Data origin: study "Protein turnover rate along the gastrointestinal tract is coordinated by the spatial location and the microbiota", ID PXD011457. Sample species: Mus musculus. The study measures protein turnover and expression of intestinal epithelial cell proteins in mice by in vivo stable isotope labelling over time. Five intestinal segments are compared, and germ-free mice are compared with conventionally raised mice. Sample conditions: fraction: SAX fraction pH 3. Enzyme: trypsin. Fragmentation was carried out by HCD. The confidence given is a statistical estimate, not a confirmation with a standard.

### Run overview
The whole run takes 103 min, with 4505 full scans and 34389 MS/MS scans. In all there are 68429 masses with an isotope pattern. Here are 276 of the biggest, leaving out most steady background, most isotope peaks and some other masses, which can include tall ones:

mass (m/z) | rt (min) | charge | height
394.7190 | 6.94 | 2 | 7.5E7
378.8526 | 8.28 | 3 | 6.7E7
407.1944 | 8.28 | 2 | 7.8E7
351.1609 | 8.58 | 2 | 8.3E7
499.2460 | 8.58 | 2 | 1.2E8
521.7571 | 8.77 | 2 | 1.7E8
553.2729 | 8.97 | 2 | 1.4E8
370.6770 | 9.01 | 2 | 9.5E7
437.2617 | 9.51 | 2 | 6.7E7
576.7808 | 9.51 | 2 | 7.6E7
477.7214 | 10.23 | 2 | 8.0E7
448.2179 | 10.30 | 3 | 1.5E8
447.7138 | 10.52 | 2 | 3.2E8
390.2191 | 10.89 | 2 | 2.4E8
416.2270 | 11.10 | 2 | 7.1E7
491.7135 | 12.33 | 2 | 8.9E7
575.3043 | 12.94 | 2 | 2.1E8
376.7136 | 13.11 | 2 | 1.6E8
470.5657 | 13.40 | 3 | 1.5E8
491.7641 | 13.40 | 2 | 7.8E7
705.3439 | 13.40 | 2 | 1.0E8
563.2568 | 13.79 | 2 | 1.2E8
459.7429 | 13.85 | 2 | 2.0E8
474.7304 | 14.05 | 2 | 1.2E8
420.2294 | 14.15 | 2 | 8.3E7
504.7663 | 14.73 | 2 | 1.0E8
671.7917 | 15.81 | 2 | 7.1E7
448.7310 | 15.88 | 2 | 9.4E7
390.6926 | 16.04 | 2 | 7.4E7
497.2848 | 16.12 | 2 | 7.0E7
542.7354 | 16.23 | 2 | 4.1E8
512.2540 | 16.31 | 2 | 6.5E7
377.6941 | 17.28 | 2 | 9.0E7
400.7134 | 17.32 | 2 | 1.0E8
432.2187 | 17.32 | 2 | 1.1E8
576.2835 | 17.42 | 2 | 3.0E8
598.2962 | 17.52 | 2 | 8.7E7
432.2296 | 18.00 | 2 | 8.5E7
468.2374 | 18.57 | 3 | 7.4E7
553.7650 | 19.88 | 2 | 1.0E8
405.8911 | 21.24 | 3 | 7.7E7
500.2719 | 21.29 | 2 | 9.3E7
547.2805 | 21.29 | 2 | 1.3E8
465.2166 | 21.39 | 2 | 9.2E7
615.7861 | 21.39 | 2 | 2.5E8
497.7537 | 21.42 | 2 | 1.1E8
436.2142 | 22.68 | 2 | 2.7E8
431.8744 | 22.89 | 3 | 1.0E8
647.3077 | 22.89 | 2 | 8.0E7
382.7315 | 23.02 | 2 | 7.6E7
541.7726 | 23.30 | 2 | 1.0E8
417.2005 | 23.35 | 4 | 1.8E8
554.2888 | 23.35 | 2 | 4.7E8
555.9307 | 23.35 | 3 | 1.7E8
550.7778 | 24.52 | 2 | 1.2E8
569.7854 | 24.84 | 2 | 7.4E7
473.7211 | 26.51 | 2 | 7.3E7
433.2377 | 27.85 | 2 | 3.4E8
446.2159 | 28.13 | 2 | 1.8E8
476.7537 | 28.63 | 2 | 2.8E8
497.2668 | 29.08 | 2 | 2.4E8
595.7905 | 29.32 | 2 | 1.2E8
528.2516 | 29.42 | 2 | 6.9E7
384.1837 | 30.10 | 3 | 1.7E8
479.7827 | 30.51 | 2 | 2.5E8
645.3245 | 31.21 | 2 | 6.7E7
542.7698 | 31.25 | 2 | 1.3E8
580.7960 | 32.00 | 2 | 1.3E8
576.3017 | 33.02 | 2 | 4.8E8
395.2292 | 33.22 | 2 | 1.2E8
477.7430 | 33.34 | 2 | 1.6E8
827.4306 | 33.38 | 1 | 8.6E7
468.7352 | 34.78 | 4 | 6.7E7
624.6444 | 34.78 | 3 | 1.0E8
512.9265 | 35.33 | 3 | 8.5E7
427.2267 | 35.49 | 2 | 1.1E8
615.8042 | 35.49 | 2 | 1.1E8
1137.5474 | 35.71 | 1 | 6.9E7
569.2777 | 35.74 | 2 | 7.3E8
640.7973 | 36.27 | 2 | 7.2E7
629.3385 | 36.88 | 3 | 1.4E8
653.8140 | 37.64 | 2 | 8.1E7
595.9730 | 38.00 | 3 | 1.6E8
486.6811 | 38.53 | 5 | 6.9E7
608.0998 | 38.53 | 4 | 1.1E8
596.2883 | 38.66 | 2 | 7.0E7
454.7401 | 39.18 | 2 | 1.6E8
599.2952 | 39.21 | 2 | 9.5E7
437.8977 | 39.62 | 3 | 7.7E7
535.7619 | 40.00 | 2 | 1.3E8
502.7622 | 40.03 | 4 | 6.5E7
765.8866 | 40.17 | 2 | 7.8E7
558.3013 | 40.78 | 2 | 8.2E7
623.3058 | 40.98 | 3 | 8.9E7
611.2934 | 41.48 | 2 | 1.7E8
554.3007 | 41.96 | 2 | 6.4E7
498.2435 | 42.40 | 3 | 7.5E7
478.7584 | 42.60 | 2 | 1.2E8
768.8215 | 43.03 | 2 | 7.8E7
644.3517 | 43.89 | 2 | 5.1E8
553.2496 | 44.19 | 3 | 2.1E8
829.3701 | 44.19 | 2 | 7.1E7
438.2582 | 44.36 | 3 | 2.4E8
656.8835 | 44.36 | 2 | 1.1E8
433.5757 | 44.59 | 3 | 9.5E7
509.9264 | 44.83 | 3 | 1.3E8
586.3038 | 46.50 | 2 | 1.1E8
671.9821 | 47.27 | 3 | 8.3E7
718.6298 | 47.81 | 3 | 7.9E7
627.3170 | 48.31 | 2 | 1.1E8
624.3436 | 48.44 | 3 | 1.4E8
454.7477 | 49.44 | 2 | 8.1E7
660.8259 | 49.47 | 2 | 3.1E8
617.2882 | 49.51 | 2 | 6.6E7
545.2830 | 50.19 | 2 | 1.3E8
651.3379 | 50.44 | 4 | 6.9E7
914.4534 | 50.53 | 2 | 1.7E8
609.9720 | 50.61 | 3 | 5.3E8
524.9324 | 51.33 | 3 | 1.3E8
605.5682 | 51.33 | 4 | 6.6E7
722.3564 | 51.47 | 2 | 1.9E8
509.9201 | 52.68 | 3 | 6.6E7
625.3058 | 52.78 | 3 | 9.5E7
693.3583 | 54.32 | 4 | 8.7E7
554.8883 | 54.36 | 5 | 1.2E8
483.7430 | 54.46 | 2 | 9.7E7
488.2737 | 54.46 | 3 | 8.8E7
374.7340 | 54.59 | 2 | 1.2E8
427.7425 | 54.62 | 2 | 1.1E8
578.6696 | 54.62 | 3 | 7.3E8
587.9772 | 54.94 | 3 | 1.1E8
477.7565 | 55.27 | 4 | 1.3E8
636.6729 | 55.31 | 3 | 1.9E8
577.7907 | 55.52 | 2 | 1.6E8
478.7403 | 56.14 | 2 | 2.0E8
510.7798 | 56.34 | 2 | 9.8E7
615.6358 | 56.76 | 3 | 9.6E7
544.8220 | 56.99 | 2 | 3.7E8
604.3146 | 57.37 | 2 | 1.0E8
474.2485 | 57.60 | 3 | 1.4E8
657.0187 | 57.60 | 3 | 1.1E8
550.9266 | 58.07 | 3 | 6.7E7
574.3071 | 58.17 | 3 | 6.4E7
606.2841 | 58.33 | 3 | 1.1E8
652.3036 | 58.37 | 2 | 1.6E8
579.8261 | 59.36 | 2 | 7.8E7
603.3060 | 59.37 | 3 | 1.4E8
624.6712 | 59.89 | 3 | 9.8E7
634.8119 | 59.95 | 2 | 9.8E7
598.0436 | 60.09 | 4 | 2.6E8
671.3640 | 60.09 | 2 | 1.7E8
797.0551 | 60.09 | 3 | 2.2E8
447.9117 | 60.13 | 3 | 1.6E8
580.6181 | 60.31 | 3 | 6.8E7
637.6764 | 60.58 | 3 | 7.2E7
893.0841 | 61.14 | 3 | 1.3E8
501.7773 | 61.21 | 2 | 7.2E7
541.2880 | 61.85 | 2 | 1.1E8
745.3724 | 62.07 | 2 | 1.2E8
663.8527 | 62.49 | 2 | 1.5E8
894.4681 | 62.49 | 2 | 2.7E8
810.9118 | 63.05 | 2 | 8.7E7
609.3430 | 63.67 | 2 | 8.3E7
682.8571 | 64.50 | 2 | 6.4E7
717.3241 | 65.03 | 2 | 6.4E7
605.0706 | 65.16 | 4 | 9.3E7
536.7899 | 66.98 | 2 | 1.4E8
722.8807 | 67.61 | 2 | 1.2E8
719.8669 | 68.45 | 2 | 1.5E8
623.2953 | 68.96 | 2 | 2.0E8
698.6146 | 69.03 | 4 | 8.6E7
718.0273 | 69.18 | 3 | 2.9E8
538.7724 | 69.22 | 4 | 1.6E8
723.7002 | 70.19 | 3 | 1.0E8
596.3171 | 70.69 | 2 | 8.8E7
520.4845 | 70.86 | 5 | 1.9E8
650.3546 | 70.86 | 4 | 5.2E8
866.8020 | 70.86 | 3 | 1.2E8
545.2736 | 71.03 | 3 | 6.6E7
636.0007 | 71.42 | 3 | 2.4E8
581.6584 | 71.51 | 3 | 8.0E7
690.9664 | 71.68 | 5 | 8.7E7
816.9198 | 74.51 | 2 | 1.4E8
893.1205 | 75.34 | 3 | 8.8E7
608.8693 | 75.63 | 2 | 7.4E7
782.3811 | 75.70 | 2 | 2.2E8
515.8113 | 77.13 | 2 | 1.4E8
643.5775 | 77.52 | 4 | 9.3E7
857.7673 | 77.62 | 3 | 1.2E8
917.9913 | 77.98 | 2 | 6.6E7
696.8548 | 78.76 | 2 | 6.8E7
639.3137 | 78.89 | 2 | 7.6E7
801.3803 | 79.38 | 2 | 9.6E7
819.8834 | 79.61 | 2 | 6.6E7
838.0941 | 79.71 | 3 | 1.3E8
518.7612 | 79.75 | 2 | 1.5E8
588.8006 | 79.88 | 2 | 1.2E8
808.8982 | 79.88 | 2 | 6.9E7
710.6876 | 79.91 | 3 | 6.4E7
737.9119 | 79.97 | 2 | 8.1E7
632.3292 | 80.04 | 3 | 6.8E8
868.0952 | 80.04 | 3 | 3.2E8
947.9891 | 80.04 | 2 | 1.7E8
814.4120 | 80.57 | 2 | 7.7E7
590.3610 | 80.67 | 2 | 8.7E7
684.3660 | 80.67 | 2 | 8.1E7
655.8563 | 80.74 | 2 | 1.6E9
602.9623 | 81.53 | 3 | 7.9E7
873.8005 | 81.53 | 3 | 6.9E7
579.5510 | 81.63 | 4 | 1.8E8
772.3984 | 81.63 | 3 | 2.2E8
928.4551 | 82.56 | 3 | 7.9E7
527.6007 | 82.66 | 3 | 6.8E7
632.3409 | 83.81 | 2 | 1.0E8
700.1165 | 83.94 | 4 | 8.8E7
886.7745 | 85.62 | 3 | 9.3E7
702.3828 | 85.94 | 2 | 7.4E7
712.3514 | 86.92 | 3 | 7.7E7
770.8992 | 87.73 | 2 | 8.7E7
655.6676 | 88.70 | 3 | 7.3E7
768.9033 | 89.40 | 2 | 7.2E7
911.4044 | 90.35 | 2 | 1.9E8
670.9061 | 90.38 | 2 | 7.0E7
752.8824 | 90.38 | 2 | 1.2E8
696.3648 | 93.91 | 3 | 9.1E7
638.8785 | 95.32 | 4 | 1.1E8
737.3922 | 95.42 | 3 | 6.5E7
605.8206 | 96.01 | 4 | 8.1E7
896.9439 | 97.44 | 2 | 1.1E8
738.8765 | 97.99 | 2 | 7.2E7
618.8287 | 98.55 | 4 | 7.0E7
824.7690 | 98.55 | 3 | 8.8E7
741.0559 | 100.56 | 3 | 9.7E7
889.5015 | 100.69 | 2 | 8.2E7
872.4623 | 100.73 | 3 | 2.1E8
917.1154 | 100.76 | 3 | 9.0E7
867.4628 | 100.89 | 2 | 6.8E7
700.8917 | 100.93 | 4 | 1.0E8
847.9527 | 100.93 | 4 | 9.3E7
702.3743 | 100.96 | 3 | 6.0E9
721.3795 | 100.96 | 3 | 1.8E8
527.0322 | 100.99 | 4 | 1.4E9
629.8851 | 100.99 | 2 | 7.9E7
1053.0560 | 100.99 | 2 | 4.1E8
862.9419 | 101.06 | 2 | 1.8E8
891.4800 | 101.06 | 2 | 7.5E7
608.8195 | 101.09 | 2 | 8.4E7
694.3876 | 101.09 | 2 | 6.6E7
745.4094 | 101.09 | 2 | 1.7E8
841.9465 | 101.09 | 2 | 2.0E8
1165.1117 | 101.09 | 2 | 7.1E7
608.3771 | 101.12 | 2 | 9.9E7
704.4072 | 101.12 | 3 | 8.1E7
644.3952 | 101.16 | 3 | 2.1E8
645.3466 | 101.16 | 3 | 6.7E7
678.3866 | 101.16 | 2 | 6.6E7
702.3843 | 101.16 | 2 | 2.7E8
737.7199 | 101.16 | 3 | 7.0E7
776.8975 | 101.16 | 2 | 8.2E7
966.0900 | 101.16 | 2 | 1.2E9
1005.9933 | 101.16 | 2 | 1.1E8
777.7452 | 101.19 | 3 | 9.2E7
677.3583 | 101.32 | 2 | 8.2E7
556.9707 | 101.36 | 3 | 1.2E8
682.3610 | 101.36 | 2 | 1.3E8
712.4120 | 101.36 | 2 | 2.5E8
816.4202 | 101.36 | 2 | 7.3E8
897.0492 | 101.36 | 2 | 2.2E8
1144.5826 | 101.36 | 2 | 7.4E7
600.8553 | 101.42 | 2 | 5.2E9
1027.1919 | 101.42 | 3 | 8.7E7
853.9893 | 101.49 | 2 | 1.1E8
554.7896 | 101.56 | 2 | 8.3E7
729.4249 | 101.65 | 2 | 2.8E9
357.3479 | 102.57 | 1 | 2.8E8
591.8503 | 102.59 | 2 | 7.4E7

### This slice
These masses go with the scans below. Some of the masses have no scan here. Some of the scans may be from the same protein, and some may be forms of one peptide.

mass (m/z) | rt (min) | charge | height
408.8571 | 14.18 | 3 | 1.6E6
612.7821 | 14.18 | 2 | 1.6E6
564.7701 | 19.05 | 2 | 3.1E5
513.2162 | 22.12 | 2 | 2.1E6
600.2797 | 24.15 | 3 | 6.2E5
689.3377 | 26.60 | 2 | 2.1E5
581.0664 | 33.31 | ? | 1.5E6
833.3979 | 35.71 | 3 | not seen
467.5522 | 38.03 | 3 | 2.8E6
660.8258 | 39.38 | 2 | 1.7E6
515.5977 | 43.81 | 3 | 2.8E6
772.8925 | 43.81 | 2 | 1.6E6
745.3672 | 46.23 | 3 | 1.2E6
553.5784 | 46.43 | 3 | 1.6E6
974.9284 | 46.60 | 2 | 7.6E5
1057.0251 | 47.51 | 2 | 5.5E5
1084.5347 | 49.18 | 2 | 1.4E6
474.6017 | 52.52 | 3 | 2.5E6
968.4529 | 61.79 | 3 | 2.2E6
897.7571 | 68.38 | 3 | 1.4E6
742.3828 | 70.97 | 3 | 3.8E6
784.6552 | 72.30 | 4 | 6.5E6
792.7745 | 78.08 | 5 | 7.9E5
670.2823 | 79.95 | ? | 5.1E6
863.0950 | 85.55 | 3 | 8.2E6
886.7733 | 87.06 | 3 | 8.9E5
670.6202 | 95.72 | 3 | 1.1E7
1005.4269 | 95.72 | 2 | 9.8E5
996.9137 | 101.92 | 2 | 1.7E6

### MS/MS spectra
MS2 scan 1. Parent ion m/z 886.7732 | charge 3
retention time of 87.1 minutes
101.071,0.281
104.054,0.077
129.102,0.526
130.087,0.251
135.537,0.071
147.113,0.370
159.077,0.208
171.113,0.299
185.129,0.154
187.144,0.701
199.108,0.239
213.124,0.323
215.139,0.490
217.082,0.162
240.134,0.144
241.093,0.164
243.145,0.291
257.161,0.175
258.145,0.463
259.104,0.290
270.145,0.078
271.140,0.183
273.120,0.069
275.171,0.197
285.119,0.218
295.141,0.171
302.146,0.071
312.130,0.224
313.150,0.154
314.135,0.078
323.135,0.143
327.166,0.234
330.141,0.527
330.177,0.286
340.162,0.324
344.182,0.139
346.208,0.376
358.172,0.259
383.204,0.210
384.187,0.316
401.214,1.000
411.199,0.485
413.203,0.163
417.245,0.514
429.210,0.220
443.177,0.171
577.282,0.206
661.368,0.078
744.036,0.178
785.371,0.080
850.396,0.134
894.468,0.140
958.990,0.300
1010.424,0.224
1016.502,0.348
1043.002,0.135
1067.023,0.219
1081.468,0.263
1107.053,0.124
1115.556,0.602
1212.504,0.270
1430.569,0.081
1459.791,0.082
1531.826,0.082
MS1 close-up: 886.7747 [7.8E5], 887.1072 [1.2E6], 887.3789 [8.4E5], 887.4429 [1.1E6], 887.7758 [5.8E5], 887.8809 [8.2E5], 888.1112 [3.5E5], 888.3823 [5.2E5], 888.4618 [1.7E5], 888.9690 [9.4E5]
Top hit: ASGGGVPTDEEQATGLEREIMIAAQK
Confidence: almost certain
Next best: none found
Explained peaks:
147.113 y1
275.171 y2
346.208 y3
417.245 y4
661.368 y6
1459.791 y13
894.468 y16²⁺
958.990 y17²⁺
1016.502 y18²⁺
1067.023 y19²⁺
1115.556 y20²⁺
159.077 b2
273.120 b4
330.141 b5
429.210 b6
129.102 y1-H2O
130.087 y1-NH3
257.161 y2-H2O
258.145 y2-NH3
1107.053 y20-NH3²⁺
312.130 b5-H2O
411.199 b6-H2O
302.146 a5
401.214 a6
259.104 internal SGGG
271.140 internal AAQ
314.135 internal PTD
358.172 internal QATG
413.203 internal VPTD
443.177 internal PTDE
101.071 immonium Q
104.054 immonium M

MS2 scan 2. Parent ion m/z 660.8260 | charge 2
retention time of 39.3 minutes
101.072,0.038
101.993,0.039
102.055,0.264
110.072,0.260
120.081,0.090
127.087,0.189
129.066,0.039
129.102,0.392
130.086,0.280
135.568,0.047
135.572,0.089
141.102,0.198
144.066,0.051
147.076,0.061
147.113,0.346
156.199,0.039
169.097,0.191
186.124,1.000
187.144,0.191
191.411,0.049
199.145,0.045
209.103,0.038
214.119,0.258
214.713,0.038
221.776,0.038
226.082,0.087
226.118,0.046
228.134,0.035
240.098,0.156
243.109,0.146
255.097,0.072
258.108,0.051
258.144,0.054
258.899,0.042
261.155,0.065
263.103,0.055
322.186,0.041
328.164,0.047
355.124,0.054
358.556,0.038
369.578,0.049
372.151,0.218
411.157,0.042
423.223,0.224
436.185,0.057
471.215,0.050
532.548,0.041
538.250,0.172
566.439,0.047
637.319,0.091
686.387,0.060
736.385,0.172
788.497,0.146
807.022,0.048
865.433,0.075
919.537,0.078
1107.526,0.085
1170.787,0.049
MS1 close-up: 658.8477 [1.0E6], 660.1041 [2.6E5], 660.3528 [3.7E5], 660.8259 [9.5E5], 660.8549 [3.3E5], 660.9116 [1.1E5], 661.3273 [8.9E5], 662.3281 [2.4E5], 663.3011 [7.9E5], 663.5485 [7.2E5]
Top hit: NVNQEVVDFEK
Confidence: almost certain
Next best: none found
Explained peaks:
147.113 y1
423.223 y3
538.250 y4
637.319 y5
736.385 y6
865.433 y7
1107.526 y9
214.119 b2
328.164 b3
129.102 y1-H2O
130.086 y1-NH3
258.144 y2-H2O
186.124 a2
199.145 internal VV
240.098 internal QE-H2O
243.109 internal NQ
258.108 internal QE
263.103 internal DF
372.151 internal NQE
101.072 immonium Q
102.055 immonium E
120.081 immonium F

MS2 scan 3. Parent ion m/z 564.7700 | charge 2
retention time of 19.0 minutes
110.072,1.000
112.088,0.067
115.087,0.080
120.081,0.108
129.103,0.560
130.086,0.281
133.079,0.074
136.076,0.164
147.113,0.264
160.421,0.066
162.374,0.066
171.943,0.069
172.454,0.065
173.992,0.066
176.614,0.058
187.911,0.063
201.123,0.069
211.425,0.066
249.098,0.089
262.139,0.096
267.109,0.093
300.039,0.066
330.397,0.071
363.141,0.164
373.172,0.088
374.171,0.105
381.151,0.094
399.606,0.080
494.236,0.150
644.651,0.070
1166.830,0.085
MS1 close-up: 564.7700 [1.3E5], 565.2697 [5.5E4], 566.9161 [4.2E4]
Top hit: HENIPFEDK
Confidence: almost certain
Next best: none found
Explained peaks:
147.113 y1
262.139 y2
267.109 b2
381.151 b3
494.236 b4
129.103 y1-H2O
130.086 y1-NH3
373.172 y3-H2O
249.098 b2-H2O
363.141 b3-H2O
374.171 internal PFE
110.072 immonium H
120.081 immonium F

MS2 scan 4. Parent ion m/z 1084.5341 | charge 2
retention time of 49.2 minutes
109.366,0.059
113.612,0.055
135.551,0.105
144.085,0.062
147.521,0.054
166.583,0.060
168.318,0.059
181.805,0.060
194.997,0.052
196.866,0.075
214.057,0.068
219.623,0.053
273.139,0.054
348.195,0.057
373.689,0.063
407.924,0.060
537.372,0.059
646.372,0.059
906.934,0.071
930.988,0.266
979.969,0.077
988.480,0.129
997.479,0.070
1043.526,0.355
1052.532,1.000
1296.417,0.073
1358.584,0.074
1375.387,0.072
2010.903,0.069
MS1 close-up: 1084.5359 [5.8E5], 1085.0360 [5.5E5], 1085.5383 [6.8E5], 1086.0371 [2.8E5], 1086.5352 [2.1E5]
Top hit: no peptide assigned

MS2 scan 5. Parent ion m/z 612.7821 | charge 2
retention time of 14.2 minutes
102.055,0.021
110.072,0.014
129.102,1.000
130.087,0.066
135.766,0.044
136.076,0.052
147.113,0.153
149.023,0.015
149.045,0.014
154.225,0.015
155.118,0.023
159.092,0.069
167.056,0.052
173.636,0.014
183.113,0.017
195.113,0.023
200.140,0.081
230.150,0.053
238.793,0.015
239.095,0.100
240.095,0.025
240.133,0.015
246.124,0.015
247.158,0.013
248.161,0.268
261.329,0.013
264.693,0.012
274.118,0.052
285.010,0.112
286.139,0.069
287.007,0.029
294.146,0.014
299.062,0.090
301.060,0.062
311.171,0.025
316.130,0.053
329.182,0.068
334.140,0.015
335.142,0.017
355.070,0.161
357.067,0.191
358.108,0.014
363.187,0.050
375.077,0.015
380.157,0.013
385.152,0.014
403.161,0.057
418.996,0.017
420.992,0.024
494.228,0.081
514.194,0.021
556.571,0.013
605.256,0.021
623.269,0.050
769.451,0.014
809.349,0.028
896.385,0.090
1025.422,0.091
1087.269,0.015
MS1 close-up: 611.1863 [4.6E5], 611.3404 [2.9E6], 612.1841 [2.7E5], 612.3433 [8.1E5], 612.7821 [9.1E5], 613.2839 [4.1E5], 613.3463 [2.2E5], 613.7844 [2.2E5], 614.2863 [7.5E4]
Top hit: AKESWEMDTK
Confidence: almost certain
Next best: none found
Explained peaks:
147.113 y1
248.161 y2
363.187 y3
494.228 y4
623.269 y5
809.349 y6
896.385 y7
1025.422 y8
200.140 b2
329.182 b3
129.102 y1-H2O
130.087 y1-NH3
230.150 y2-H2O
605.256 y5-H2O
183.113 b2-NH3
311.171 b3-H2O
385.152 internal ESW-H2O
403.161 internal ESW
102.055 immonium E
159.092 immonium W

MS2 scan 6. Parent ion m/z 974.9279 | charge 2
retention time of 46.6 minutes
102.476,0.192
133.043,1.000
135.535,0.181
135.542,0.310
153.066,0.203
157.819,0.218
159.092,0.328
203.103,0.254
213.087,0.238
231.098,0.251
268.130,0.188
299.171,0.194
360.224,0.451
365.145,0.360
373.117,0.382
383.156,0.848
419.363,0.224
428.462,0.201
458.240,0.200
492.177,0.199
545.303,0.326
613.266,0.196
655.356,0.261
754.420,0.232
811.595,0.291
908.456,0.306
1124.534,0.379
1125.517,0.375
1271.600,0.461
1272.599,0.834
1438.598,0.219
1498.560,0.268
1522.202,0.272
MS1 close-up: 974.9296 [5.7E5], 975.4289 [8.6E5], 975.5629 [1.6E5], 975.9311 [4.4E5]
Top hit: ETC(+57.02)TWFTDNYEQARK
Confidence: highly likely
Next best: none found
Explained peaks:
908.456 y7
1124.534 y9
1271.600 y10
231.098 b2
492.177 b4
213.087 b2-H2O
373.117 b3-H2O
203.103 a2
133.043 immonium C(cam)
159.092 immonium W

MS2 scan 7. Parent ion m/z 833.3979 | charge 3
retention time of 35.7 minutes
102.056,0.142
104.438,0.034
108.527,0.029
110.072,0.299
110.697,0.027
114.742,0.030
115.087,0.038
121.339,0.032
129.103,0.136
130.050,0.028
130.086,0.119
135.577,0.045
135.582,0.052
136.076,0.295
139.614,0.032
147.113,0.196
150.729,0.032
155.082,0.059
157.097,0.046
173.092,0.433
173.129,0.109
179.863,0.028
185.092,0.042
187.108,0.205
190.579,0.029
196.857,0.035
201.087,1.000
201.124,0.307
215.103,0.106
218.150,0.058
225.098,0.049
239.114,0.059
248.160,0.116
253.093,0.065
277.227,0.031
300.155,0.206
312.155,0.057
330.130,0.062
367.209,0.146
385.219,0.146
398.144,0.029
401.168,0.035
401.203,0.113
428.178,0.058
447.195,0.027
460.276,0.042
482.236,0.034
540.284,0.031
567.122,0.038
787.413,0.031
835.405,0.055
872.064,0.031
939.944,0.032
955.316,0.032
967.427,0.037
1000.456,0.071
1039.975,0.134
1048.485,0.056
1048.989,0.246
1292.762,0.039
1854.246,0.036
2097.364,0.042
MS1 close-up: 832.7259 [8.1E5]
Top hit: AEVTPSQDGN(+0.98)RTFSYTLEDHTK picked at isotope +1
Confidence: about even
Next best: AEVTPSQDGNRTFSYTLEDHTK picked at isotope +2 - about even
Explained peaks for the first candidate:
147.113 y1
248.160 y2
385.219 y3
835.405 y14²⁺
1000.456 y17²⁺
1048.989 y18²⁺
201.087 b2
300.155 b3
401.203 b4
129.103 y1-H2O
130.086 y1-NH3
367.209 y3-H2O
482.236 y4-H2O
1039.975 y18-H2O²⁺
173.092 a2
157.097 internal PS-CO
173.129 internal VT-CO
185.092 internal PS
201.124 internal VT
225.098 internal DH-CO
239.114 internal HT
253.093 internal DH
428.178 internal PSQD
102.056 immonium E
110.072 immonium H
136.076 immonium Y

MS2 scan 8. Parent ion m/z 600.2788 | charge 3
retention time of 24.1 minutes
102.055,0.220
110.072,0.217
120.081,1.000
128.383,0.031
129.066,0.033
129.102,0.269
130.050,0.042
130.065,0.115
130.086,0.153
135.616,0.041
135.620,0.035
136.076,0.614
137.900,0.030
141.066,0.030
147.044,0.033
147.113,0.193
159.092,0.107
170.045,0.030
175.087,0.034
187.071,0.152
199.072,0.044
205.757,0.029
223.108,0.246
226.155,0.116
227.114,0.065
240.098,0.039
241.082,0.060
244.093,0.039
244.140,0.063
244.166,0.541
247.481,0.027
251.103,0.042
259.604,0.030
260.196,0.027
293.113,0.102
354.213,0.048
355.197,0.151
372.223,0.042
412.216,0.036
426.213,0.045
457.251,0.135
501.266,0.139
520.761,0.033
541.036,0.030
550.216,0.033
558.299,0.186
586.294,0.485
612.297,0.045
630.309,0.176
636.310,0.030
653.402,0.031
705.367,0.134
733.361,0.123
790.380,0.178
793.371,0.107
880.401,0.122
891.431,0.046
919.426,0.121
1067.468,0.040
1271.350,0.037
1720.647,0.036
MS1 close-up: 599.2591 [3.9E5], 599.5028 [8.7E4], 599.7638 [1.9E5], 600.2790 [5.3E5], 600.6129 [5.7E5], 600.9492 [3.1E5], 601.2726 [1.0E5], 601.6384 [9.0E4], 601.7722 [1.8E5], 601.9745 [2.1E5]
Top hit: SRVNEFGESYEEQPK
Confidence: almost certain
Next best: none found
Explained peaks:
147.113 y1
244.166 y2
372.223 y3
501.266 y4
630.309 y5
793.371 y6
880.401 y7
244.140 b2
457.251 b4
586.294 b5
733.361 b6
790.380 b7
919.426 b8
129.102 y1-H2O
130.086 y1-NH3
226.155 y2-H2O
354.213 y3-H2O
355.197 y3-NH3
612.297 y5-H2O
227.114 b2-NH3
558.299 a5
705.367 a6
891.431 a8
187.071 internal GE
223.108 internal SY-CO
244.093 internal NE
251.103 internal SY
293.113 internal YE
550.216 internal YEEQ
102.055 immonium E
120.081 immonium F
136.076 immonium Y

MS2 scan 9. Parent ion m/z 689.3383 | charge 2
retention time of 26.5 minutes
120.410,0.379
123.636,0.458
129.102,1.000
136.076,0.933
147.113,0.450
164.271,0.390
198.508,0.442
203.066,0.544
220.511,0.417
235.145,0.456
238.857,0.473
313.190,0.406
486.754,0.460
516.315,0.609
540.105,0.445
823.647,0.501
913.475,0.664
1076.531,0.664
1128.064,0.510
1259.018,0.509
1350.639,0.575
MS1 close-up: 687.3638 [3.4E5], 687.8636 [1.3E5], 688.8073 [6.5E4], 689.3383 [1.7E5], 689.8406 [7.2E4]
Top hit: SDVYYFSPSGKK
Confidence: highly likely
Next best: none found
Explained peaks:
147.113 y1
516.315 y5
913.475 y8
1076.531 y9
203.066 b2
129.102 y1-H2O
136.076 immonium Y

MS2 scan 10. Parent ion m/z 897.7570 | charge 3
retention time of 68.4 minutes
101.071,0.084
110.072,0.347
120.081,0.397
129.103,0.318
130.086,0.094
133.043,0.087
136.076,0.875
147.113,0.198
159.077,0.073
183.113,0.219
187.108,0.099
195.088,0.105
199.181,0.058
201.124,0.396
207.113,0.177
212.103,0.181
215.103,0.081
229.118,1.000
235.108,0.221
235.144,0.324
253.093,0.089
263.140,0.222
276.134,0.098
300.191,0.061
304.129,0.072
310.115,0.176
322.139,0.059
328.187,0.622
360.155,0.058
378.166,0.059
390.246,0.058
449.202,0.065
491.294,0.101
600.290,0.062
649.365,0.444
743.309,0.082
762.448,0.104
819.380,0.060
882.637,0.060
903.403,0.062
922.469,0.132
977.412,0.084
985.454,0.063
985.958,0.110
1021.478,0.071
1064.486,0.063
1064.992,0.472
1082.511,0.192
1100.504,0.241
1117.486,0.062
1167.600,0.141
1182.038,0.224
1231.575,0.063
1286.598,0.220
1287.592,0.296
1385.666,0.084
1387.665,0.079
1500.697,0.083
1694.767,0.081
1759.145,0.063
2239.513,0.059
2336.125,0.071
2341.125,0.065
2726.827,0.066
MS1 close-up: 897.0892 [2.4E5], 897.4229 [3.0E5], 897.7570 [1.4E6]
Top hit: LDVYASAFQ(+0.98)GHDVGFC(+57.02)C(+57.02)LGTTRSK picked at isotope +1
Confidence: more likely than not
Next best: LDVYASAFQGHDVGFC(+57.02)C(+57.02)LGTTRSK picked at isotope +2 - less likely
Explained peaks for the first candidate:
147.113 y1
390.246 y3
491.294 y4
649.365 y6
762.448 y7
1082.511 y9
1286.598 y11
1385.666 y12
1500.697 y13
819.380 y14²⁺
1694.767 y15
1064.992 y19²⁺
1100.504 y20²⁺
1182.038 y21²⁺
1231.575 y22²⁺
229.118 b2
328.187 b3
129.103 y1-H2O
130.086 y1-NH3
903.403 y16-H2O²⁺
201.124 a2
300.191 a3
159.077 internal AS
187.108 internal DV-CO
195.088 internal GH
207.113 internal YA-CO
215.103 internal DV
235.108 internal YA
235.144 internal VY-CO
253.093 internal HD
263.140 internal VY
304.129 internal YAS-H2O
310.115 internal GHD
322.139 internal YAS
378.166 internal DVY
449.202 internal DVYA
110.072 immonium H
120.081 immonium F
133.043 immonium C(cam)
136.076 immonium Y
1287.592 y11 iso1

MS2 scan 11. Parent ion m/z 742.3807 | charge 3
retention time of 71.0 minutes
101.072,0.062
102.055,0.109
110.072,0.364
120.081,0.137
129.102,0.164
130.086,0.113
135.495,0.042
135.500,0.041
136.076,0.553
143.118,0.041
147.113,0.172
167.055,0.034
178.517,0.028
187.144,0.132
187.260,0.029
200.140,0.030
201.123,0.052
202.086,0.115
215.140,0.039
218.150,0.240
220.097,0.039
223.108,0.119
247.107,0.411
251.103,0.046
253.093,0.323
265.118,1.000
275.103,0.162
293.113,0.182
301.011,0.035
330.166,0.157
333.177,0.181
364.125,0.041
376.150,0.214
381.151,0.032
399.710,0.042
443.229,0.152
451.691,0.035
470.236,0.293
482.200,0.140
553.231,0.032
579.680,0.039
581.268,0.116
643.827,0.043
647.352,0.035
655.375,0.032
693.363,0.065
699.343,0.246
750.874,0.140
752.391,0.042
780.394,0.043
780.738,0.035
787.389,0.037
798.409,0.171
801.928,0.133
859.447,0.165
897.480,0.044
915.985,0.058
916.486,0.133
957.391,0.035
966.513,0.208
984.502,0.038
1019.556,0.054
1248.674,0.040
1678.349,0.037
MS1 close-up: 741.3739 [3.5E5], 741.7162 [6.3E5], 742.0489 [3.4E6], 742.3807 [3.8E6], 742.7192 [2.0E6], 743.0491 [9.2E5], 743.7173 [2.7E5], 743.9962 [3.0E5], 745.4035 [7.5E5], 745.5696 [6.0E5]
Top hit: EYTLDVYRLSSVVTQHDAK picked at isotope +1
Confidence: almost certain
Next best: none found
Explained peaks:
147.113 y1
218.150 y2
333.177 y3
470.236 y4
699.343 y6
798.409 y7
399.710 y7²⁺
897.480 y8
984.502 y9
801.928 y14²⁺
859.447 y15²⁺
915.985 y16²⁺
966.513 y17²⁺
293.113 b2
129.102 y1-H2O
130.086 y1-NH3
200.140 y2-H2O
201.123 y2-NH3
581.268 y5-NH3
780.394 y7-H2O
275.103 b2-H2O
376.150 b3-H2O
102.055 a1
265.118 a2
187.144 internal TL-CO
215.140 internal TL
253.093 internal HD
330.166 internal TLD
381.151 internal QHD
482.200 internal TQHD
101.072 immonium Q
110.072 immonium H
136.076 immonium Y
916.486 y16²⁺ iso1

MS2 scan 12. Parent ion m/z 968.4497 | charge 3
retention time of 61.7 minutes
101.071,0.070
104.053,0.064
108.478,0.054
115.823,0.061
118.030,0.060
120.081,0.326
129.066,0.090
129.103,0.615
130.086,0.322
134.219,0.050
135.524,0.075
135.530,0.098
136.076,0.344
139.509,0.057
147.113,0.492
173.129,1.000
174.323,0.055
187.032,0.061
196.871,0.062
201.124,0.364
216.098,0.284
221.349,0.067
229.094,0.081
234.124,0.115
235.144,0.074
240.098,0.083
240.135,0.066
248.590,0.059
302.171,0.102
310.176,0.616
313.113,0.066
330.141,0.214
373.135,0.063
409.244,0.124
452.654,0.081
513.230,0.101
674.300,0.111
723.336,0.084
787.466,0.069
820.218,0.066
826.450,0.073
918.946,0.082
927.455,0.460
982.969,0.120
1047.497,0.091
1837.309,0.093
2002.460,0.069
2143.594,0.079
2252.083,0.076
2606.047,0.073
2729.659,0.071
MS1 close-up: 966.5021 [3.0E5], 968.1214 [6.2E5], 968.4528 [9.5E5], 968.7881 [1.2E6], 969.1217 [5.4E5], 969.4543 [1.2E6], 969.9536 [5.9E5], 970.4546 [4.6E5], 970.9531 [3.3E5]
Top hit: SITN(+0.98)NFDEQPASAGGNRMGEGGFGVVYK
Confidence: less likely
Next best: SITNN(+0.98)FDEQPASAGGNRMGEGGFGVVYK - less likely; SITNNFDEQPASAGGNRMGEGGFGVVYK picked at isotope +1 - less likely; SITNNFDEQ(+0.98)PASAGGNRMGEGGFGVVYK - less likely
Explained peaks for the first candidate:
147.113 y1
310.176 y2
409.244 y3
826.450 y8
927.455 y19²⁺
201.124 b2
302.171 b3
129.103 y1-H2O
130.086 y1-NH3
918.946 y19-NH3²⁺
982.969 y20-NH3²⁺
1047.497 y21-NH3²⁺
513.230 b5-H2O
173.129 a2
129.066 internal AG
216.098 internal SAG
229.094 internal GGN
373.135 internal DEQ
101.071 immonium Q
104.053 immonium M
120.081 immonium F
136.076 immonium Y

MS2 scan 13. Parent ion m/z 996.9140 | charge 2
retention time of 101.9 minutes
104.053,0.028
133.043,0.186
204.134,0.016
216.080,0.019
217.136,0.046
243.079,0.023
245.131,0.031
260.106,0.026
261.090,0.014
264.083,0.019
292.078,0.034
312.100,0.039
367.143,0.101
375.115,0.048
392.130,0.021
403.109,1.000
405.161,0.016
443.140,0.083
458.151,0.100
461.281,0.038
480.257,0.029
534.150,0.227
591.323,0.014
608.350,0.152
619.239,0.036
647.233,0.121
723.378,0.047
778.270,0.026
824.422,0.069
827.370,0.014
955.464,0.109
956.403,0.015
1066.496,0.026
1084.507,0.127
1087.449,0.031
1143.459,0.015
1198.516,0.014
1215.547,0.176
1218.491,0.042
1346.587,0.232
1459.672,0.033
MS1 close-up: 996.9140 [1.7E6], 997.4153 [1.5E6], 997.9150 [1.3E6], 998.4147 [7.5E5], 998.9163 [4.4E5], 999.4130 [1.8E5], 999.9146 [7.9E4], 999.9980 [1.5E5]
Top hit: (-17.03)-QMC(+57.02)MIMMEMTDFTRGK
Confidence: almost certain
Next best: none found
Explained peaks:
204.134 y2
461.281 y4
608.350 y5
723.378 y6
824.422 y7
955.464 y8
1084.507 y9
1215.547 y10
1346.587 y11
1459.672 y12
243.079 b2
403.109 b3
534.150 b4
647.233 b5
778.270 b6
591.323 y5-NH3
1066.496 y9-H2O
1198.516 y10-NH3
375.115 a3
619.239 a5
217.136 internal MI-CO
245.131 internal MI
261.090 internal ME
264.083 internal MC(+57.02)-CO
292.078 internal MC(+57.02)
392.130 internal MME
405.161 internal C(+57.02)MI
104.053 immonium M
133.043 immonium C(cam)

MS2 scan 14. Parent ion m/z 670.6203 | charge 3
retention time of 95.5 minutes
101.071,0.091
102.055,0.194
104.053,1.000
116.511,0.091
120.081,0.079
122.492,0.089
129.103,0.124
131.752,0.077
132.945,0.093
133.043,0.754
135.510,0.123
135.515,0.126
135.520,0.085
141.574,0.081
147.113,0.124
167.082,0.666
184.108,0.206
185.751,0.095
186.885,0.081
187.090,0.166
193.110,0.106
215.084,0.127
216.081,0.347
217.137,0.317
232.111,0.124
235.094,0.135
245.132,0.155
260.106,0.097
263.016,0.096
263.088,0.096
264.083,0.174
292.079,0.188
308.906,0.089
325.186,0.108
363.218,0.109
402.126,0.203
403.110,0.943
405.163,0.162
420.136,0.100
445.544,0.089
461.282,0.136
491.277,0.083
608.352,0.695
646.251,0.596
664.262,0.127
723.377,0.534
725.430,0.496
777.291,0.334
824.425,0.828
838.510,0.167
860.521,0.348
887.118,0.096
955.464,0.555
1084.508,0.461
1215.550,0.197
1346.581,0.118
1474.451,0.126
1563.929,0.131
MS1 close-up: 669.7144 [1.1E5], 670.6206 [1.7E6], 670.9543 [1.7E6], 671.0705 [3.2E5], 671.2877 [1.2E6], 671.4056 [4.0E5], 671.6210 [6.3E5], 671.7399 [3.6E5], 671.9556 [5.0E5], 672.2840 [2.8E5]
Against scan 13, this peptide measures about 17.03 Da heavier. Recurring here: scan 13's y4, y5, y6, y7, y8, y9, y10 and y11. Shifted by that mass: that scan's b2 to 260.106, b3 to 420.136, b5 to 664.262.
Top hit: QMC(+57.02)MIMMEMTDFTRGK
Confidence: almost certain
Next best: none found
Explained peaks:
147.113 y1
461.282 y4
608.352 y5
723.377 y6
824.425 y7
955.464 y8
1084.508 y9
1215.550 y10
1346.581 y11
260.106 b2
420.136 b3
664.262 b5
129.103 y1-H2O
402.126 b3-H2O
403.110 b3-NH3
646.251 b5-H2O
777.291 b6-H2O
101.071 a1
232.111 a2
217.137 internal MI-CO
235.094 internal MM-CO
245.132 internal MI
263.088 internal MM
264.083 internal MC(+57.02)-CO
292.079 internal MC(+57.02)
405.163 internal C(+57.02)MI
102.055 immonium E
104.053 immonium M
120.081 immonium F
133.043 immonium C(cam)

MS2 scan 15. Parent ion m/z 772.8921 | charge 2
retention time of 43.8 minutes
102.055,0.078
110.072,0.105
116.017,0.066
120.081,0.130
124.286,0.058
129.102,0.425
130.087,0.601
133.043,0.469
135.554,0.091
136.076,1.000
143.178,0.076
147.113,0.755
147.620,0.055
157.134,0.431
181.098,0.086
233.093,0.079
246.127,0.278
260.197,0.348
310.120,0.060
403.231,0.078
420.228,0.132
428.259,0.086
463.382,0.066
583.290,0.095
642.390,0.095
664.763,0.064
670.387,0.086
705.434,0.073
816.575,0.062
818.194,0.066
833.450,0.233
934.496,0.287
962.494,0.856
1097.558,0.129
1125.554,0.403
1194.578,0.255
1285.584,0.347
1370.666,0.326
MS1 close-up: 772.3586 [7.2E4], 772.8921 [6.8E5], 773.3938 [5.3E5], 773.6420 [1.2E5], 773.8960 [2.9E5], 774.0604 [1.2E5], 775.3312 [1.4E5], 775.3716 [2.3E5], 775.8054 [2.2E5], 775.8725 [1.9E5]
Top hit: AISRELYEYC(+57.02)IK
Confidence: almost certain
Next best: none found
Explained peaks:
147.113 y1
260.197 y2
420.228 y3
583.290 y4
428.259 b4
670.387 b6
833.450 b7
962.494 b8
1125.554 b9
1285.584 b10
129.102 y1-H2O
130.087 y1-NH3
157.134 a2
642.390 a6
934.496 a8
1097.558 a9
102.055 immonium E
133.043 immonium C(cam)
136.076 immonium Y

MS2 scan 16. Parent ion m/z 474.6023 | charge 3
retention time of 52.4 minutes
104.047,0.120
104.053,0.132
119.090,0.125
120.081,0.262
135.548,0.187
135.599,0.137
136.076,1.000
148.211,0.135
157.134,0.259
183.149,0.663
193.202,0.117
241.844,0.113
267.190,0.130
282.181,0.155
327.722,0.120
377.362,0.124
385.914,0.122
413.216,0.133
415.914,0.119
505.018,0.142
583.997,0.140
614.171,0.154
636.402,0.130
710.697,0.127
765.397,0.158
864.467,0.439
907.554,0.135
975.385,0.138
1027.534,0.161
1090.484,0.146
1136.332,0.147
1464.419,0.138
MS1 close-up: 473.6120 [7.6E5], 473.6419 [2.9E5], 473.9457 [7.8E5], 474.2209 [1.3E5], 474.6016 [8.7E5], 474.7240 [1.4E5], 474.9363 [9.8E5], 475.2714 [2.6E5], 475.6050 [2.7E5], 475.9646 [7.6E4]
Top hit: unidentified

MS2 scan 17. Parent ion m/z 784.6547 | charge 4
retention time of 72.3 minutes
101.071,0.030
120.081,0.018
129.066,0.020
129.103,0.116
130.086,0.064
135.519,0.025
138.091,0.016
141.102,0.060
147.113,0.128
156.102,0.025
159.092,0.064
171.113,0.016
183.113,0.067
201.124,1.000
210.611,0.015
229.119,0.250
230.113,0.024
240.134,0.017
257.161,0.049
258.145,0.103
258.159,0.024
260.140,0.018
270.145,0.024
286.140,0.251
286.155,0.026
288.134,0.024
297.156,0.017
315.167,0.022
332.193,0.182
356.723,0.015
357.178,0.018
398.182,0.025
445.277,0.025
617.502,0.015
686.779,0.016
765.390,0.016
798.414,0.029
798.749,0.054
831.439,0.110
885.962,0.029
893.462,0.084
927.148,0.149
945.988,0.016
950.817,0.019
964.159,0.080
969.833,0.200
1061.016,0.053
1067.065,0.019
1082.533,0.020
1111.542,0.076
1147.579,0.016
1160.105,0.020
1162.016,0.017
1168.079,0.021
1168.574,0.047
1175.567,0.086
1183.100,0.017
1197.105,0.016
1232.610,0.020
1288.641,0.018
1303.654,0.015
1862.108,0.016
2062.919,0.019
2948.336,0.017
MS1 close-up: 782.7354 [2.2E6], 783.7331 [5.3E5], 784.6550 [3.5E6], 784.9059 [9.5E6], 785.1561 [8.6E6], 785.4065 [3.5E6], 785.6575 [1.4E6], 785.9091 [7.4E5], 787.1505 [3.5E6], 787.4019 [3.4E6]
Top hit: DLGATWVVLGHSERRHVFGESDELIGQK
Confidence: highly likely
Next best: none found
Explained peaks:
147.113 y1
138.091 y2²⁺
332.193 y3
445.277 y4
885.962 y15²⁺
1147.579 y20²⁺
765.390 y20³⁺
798.414 y21³⁺
831.439 y22³⁺
893.462 y23³⁺
927.148 y24³⁺
950.817 y25³⁺
969.833 y26³⁺
229.119 b2
286.140 b3
357.178 b4
129.103 y1-H2O
130.086 y1-NH3
257.161 y2-H2O
315.167 y3-NH3
1303.654 y12-H2O
1082.533 y19-NH3²⁺
201.124 a2
258.145 a3
129.066 internal GA
171.113 internal LG
230.113 internal GAT
258.159 internal WV-CO
260.140 internal TW-CO
286.155 internal WV
288.134 internal TW
101.071 immonium Q
120.081 immonium F
159.092 immonium W
798.749 y21³⁺ iso1

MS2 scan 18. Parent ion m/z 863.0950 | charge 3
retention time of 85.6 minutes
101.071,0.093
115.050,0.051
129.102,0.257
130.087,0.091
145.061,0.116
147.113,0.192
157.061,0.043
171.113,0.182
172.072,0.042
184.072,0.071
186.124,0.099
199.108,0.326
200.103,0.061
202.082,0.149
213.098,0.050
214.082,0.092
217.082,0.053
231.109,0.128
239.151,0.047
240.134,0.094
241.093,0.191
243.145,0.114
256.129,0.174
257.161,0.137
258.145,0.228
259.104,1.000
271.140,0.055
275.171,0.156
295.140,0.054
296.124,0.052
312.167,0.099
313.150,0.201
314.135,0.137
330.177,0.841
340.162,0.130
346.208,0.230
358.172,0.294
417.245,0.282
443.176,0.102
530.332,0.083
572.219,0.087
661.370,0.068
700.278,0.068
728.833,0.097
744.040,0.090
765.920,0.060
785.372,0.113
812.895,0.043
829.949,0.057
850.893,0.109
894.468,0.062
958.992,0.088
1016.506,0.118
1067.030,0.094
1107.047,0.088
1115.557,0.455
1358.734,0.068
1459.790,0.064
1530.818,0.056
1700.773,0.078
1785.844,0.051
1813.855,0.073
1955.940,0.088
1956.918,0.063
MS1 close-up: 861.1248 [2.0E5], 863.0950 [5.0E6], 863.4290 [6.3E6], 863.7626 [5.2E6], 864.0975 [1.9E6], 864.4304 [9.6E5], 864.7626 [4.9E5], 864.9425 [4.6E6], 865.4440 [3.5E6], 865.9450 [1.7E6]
Relative to scan 1, this peptide measures about 71.03 Da lighter. The peaks in common include scan 1's y4, y6, y13, y16²⁺, y17²⁺, y18²⁺, y19²⁺ and y20²⁺. Moved by the same mass: scan 1's b4 to 202.082 (b3 here), b5 to 259.104 (b4 here), b6 to 358.172 (b5 here).
Top hit: SGGGVPTDEEQATGLEREIMIAAQK
Confidence: almost certain
Next best: none found
Explained peaks:
147.113 y1
275.171 y2
346.208 y3
417.245 y4
530.332 y5
661.370 y6
1358.734 y12
1459.790 y13
1530.818 y14
765.920 y14²⁺
829.949 y15²⁺
894.468 y16²⁺
958.992 y17²⁺
1016.506 y18²⁺
1067.030 y19²⁺
1115.557 y20²⁺
145.061 b2
202.082 b3
259.104 b4
358.172 b5
129.102 y1-H2O
130.087 y1-NH3
257.161 y2-H2O
258.145 y2-NH3
1107.047 y20-NH3²⁺
184.072 b3-H2O
241.093 b4-H2O
340.162 b5-H2O
231.109 a4
330.177 a5
115.050 internal GG
171.113 internal GL
172.072 internal GGG
199.108 internal PT
200.103 internal QA
217.082 internal TD
271.140 internal AAQ
296.124 internal PTD-H2O
314.135 internal PTD
443.176 internal PTDE
572.219 internal PTDEE
700.278 internal PTDEEQ
101.071 immonium Q

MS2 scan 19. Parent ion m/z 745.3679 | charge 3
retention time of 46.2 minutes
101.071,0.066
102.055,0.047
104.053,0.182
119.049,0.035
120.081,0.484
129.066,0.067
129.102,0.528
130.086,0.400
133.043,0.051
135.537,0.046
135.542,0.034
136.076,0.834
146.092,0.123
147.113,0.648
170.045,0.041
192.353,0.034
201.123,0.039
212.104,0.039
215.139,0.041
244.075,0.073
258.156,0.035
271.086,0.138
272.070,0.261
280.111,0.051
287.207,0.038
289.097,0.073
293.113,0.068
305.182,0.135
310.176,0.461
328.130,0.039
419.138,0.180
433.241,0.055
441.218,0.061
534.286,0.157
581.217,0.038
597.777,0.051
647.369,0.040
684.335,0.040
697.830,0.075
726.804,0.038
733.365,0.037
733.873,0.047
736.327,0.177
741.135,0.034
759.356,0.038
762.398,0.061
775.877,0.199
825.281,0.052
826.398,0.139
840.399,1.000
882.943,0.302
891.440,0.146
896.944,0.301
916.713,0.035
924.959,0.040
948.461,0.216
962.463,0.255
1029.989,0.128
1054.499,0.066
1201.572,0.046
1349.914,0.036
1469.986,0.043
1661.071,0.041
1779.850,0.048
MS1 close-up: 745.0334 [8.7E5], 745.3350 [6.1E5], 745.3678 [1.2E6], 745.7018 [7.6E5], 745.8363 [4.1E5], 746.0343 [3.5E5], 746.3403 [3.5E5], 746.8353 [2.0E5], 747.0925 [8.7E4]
Top hit: TRMQNQRSTGSFVGELMYK picked at isotope +1
Confidence: highly likely
Next best: none found
Explained peaks:
147.113 y1
310.176 y2
441.218 y3
258.156 b2
759.356 b6
697.830 b12²⁺
775.877 b14²⁺
840.399 b15²⁺
896.944 b16²⁺
962.463 b17²⁺
129.102 y1-H2O
130.086 y1-NH3
101.071 immonium Q
102.055 immonium E
104.053 immonium M
120.081 immonium F
136.076 immonium Y

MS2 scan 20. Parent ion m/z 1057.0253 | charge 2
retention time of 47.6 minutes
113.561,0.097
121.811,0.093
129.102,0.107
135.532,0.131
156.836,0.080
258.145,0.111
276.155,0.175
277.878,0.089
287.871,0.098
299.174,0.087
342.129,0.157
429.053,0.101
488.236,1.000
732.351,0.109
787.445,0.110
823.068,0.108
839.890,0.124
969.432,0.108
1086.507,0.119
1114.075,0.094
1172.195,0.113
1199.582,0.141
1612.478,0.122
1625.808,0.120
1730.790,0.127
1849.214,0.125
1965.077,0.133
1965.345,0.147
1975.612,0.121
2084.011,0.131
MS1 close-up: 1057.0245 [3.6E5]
Top hit: KAGTQELDDQIQANLPDEK
Confidence: about even
Next best: none found
Explained peaks:
276.155 y2
488.236 y4
1086.507 b10
1199.582 b11
1625.808 b15
129.102 y1-H2O
258.145 y2-H2O
299.174 internal ANL
342.129 internal PDE

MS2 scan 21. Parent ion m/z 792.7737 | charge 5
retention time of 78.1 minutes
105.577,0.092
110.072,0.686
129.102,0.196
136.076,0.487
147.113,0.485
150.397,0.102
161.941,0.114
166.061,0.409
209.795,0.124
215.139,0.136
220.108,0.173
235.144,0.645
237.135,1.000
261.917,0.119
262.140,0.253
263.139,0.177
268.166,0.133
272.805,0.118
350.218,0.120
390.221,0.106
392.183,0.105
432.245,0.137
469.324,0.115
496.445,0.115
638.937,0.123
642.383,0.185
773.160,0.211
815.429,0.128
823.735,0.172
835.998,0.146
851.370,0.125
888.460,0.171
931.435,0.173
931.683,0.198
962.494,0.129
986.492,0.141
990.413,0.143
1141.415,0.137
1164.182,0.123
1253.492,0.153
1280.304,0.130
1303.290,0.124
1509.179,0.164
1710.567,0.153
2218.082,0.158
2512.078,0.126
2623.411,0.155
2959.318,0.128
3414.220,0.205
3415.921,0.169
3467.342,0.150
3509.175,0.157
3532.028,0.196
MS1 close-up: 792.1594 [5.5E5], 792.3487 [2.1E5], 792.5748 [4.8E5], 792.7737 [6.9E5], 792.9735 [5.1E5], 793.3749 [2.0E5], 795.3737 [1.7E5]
Top hit: VHLEGC(+57.02)C(+57.02)GGRTFDC(+57.02)RDVVFVVGEGEDHDIPIGIDK picked at isotope +2
Confidence: about even
Next best: none found
Explained peaks:
147.113 y1
262.140 y2
432.245 y4
642.383 y6
823.735 y22³⁺
237.135 b2
350.218 b3
129.102 y1-H2O
268.166 internal PIG
110.072 immonium H

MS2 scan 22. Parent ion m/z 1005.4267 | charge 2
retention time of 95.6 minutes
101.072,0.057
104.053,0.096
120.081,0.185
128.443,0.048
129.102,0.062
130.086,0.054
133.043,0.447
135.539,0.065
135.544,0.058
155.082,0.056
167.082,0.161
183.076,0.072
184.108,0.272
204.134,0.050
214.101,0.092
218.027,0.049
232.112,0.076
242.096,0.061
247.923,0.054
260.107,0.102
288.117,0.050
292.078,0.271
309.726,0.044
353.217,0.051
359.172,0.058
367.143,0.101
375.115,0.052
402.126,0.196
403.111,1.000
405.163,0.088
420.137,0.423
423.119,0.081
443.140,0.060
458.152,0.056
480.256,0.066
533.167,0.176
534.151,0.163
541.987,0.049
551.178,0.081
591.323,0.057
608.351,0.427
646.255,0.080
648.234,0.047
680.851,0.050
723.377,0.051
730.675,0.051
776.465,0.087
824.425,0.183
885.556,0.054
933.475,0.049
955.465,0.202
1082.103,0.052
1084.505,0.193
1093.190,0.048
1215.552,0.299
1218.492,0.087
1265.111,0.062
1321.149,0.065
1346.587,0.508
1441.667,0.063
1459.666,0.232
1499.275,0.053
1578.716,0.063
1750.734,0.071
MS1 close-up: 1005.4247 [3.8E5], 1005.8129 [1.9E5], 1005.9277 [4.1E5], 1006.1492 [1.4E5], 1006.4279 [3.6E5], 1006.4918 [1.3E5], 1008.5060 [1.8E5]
The same neutral mass as scan 14, in a different charge state and at about the same time. Recurring here: that scan's b3, y5, y6, y7, y8, y9, y10 and y11.
Top hit: QMC(+57.02)MIMMEMTDFTRGK
Confidence: almost certain
Next best: none found
Explained peaks:
204.134 y2
608.351 y5
723.377 y6
824.425 y7
955.465 y8
1084.505 y9
1215.552 y10
1346.587 y11
1459.666 y12
1750.734 y14
260.107 b2
420.137 b3
551.178 b4
129.102 y1-H2O
130.086 y1-NH3
591.323 y5-NH3
1441.667 y12-H2O
242.096 b2-H2O
402.126 b3-H2O
403.111 b3-NH3
533.167 b4-H2O
534.151 b4-NH3
646.255 b5-H2O
101.072 a1
232.112 a2
292.078 internal MC(+57.02)
405.163 internal C(+57.02)MI
423.119 internal MC(+57.02)M
104.053 immonium M
120.081 immonium F
133.043 immonium C(cam)

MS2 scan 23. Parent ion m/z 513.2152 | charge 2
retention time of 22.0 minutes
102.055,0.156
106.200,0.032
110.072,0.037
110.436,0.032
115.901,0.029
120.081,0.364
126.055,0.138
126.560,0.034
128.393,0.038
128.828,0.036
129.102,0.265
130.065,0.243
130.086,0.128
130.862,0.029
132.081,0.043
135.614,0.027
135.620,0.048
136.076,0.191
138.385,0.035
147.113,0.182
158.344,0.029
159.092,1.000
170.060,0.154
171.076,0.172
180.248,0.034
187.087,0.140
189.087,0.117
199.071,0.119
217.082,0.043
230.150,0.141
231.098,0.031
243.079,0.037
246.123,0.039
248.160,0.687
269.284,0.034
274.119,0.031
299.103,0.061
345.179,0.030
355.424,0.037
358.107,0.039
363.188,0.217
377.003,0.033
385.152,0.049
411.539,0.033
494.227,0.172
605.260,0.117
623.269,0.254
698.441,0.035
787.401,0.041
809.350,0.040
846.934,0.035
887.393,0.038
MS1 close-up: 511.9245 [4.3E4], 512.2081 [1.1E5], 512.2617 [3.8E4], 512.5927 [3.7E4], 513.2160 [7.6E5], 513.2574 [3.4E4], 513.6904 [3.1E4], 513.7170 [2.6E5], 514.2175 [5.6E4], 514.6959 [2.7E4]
Against scan 5, this peptide measures about 199.13 Da lighter. The peaks in common include that scan's y1, y2, y3, y4, y5 and y6.
Top hit: ESWEMDTK
Confidence: almost certain
Next best: none found
Explained peaks:
147.113 y1
248.160 y2
363.188 y3
494.227 y4
623.269 y5
809.350 y6
217.082 b2
129.102 y1-H2O
130.086 y1-NH3
230.150 y2-H2O
345.179 y3-H2O
605.260 y5-H2O
199.071 b2-H2O
385.152 b3-H2O
102.055 a1
189.087 a2
246.123 internal SW-CO
274.119 internal SW
159.092 immonium W

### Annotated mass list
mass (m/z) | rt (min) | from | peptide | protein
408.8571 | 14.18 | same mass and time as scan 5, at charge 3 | AKESWEMDTK | Fkbp5
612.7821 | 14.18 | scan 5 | AKESWEMDTK | Fkbp5
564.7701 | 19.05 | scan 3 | HENIPFEDK | Casd1
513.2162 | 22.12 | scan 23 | ESWEMDTK | Fkbp5
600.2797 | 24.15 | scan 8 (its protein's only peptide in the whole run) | SRVNEFGESYEEQPK | Clptm1l (rests on one peptide)
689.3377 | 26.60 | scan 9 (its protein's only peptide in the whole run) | SDVYYFSPSGKK | Mbd2 (rests on one peptide)
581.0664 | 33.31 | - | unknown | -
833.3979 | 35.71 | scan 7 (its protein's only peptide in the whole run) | AEVTPSQDGN(+0.98)RTFSYTLEDHTK picked at isotope +1 (uncertain) | Keap1 (rests on one peptide)
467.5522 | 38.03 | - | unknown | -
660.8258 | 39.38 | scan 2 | NVNQEVVDFEK | Htatip2
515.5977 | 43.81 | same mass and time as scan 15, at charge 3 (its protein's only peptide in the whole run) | AISRELYEYC(+57.02)IK | Bud31 (rests on one peptide)
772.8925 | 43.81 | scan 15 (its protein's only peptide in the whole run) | AISRELYEYC(+57.02)IK | Bud31 (rests on one peptide)
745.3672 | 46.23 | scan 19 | TRMQNQRSTGSFVGELMYK picked at isotope +1 | Slc25a13
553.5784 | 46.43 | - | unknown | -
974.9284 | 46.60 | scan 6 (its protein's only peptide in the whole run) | ETC(+57.02)TWFTDNYEQARK | Gfus (rests on one peptide)
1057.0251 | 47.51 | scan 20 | KAGTQELDDQIQANLPDEK (uncertain) | Capn1, if the peptide is right
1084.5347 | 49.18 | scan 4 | unknown | -
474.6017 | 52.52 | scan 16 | unknown | -
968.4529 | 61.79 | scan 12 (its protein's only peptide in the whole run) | SITN(+0.98)NFDEQPASAGGNRMGEGGFGVVYK (uncertain) | Irak4 (rests on one peptide)
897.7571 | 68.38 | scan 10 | LDVYASAFQ(+0.98)GHDVGFC(+57.02)C(+57.02)LGTTRSK picked at isotope +1 (uncertain) | Htatip2
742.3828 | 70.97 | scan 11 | EYTLDVYRLSSVVTQHDAK picked at isotope +1 | Yars1
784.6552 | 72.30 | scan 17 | DLGATWVVLGHSERRHVFGESDELIGQK | Tpi1
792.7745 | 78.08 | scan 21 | VHLEGC(+57.02)C(+57.02)GGRTFDC(+57.02)RDVVFVVGEGEDHDIPIGIDK picked at isotope +2 (uncertain) | Fkbp5, if the peptide is right
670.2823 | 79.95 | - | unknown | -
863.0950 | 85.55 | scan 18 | SGGGVPTDEEQATGLEREIMIAAQK | Cox5b
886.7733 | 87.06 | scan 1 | ASGGGVPTDEEQATGLEREIMIAAQK | Cox5b
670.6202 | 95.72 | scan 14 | QMC(+57.02)MIMMEMTDFTRGK | Ctnna1 (or a close relative)
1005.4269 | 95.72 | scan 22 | QMC(+57.02)MIMMEMTDFTRGK | Ctnna1 (or a close relative)
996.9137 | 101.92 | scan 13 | (-17.03)-QMC(+57.02)MIMMEMTDFTRGK | Ctnna1 (or a close relative)

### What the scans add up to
- Scans 1 and 18: 2 peptides of Cytochrome c oxidase subunit 5B, mitochondrial (Cox5b, P19536). These scans cover residues 31-56 of its 128 residues.
- Scans 2 and 10: 2 peptides of Protein HTATIP2 (Htatip2, Q9Z2G9). These scans cover residues 64-98 of its 242 residues.
- Scans 5 and 23: 2 peptides of Peptidyl-prolyl cis-trans isomerase FKBP5 (Fkbp5, Q64378). These scans cover residues 253-262 of its 456 residues. Scan 21 may belong here too.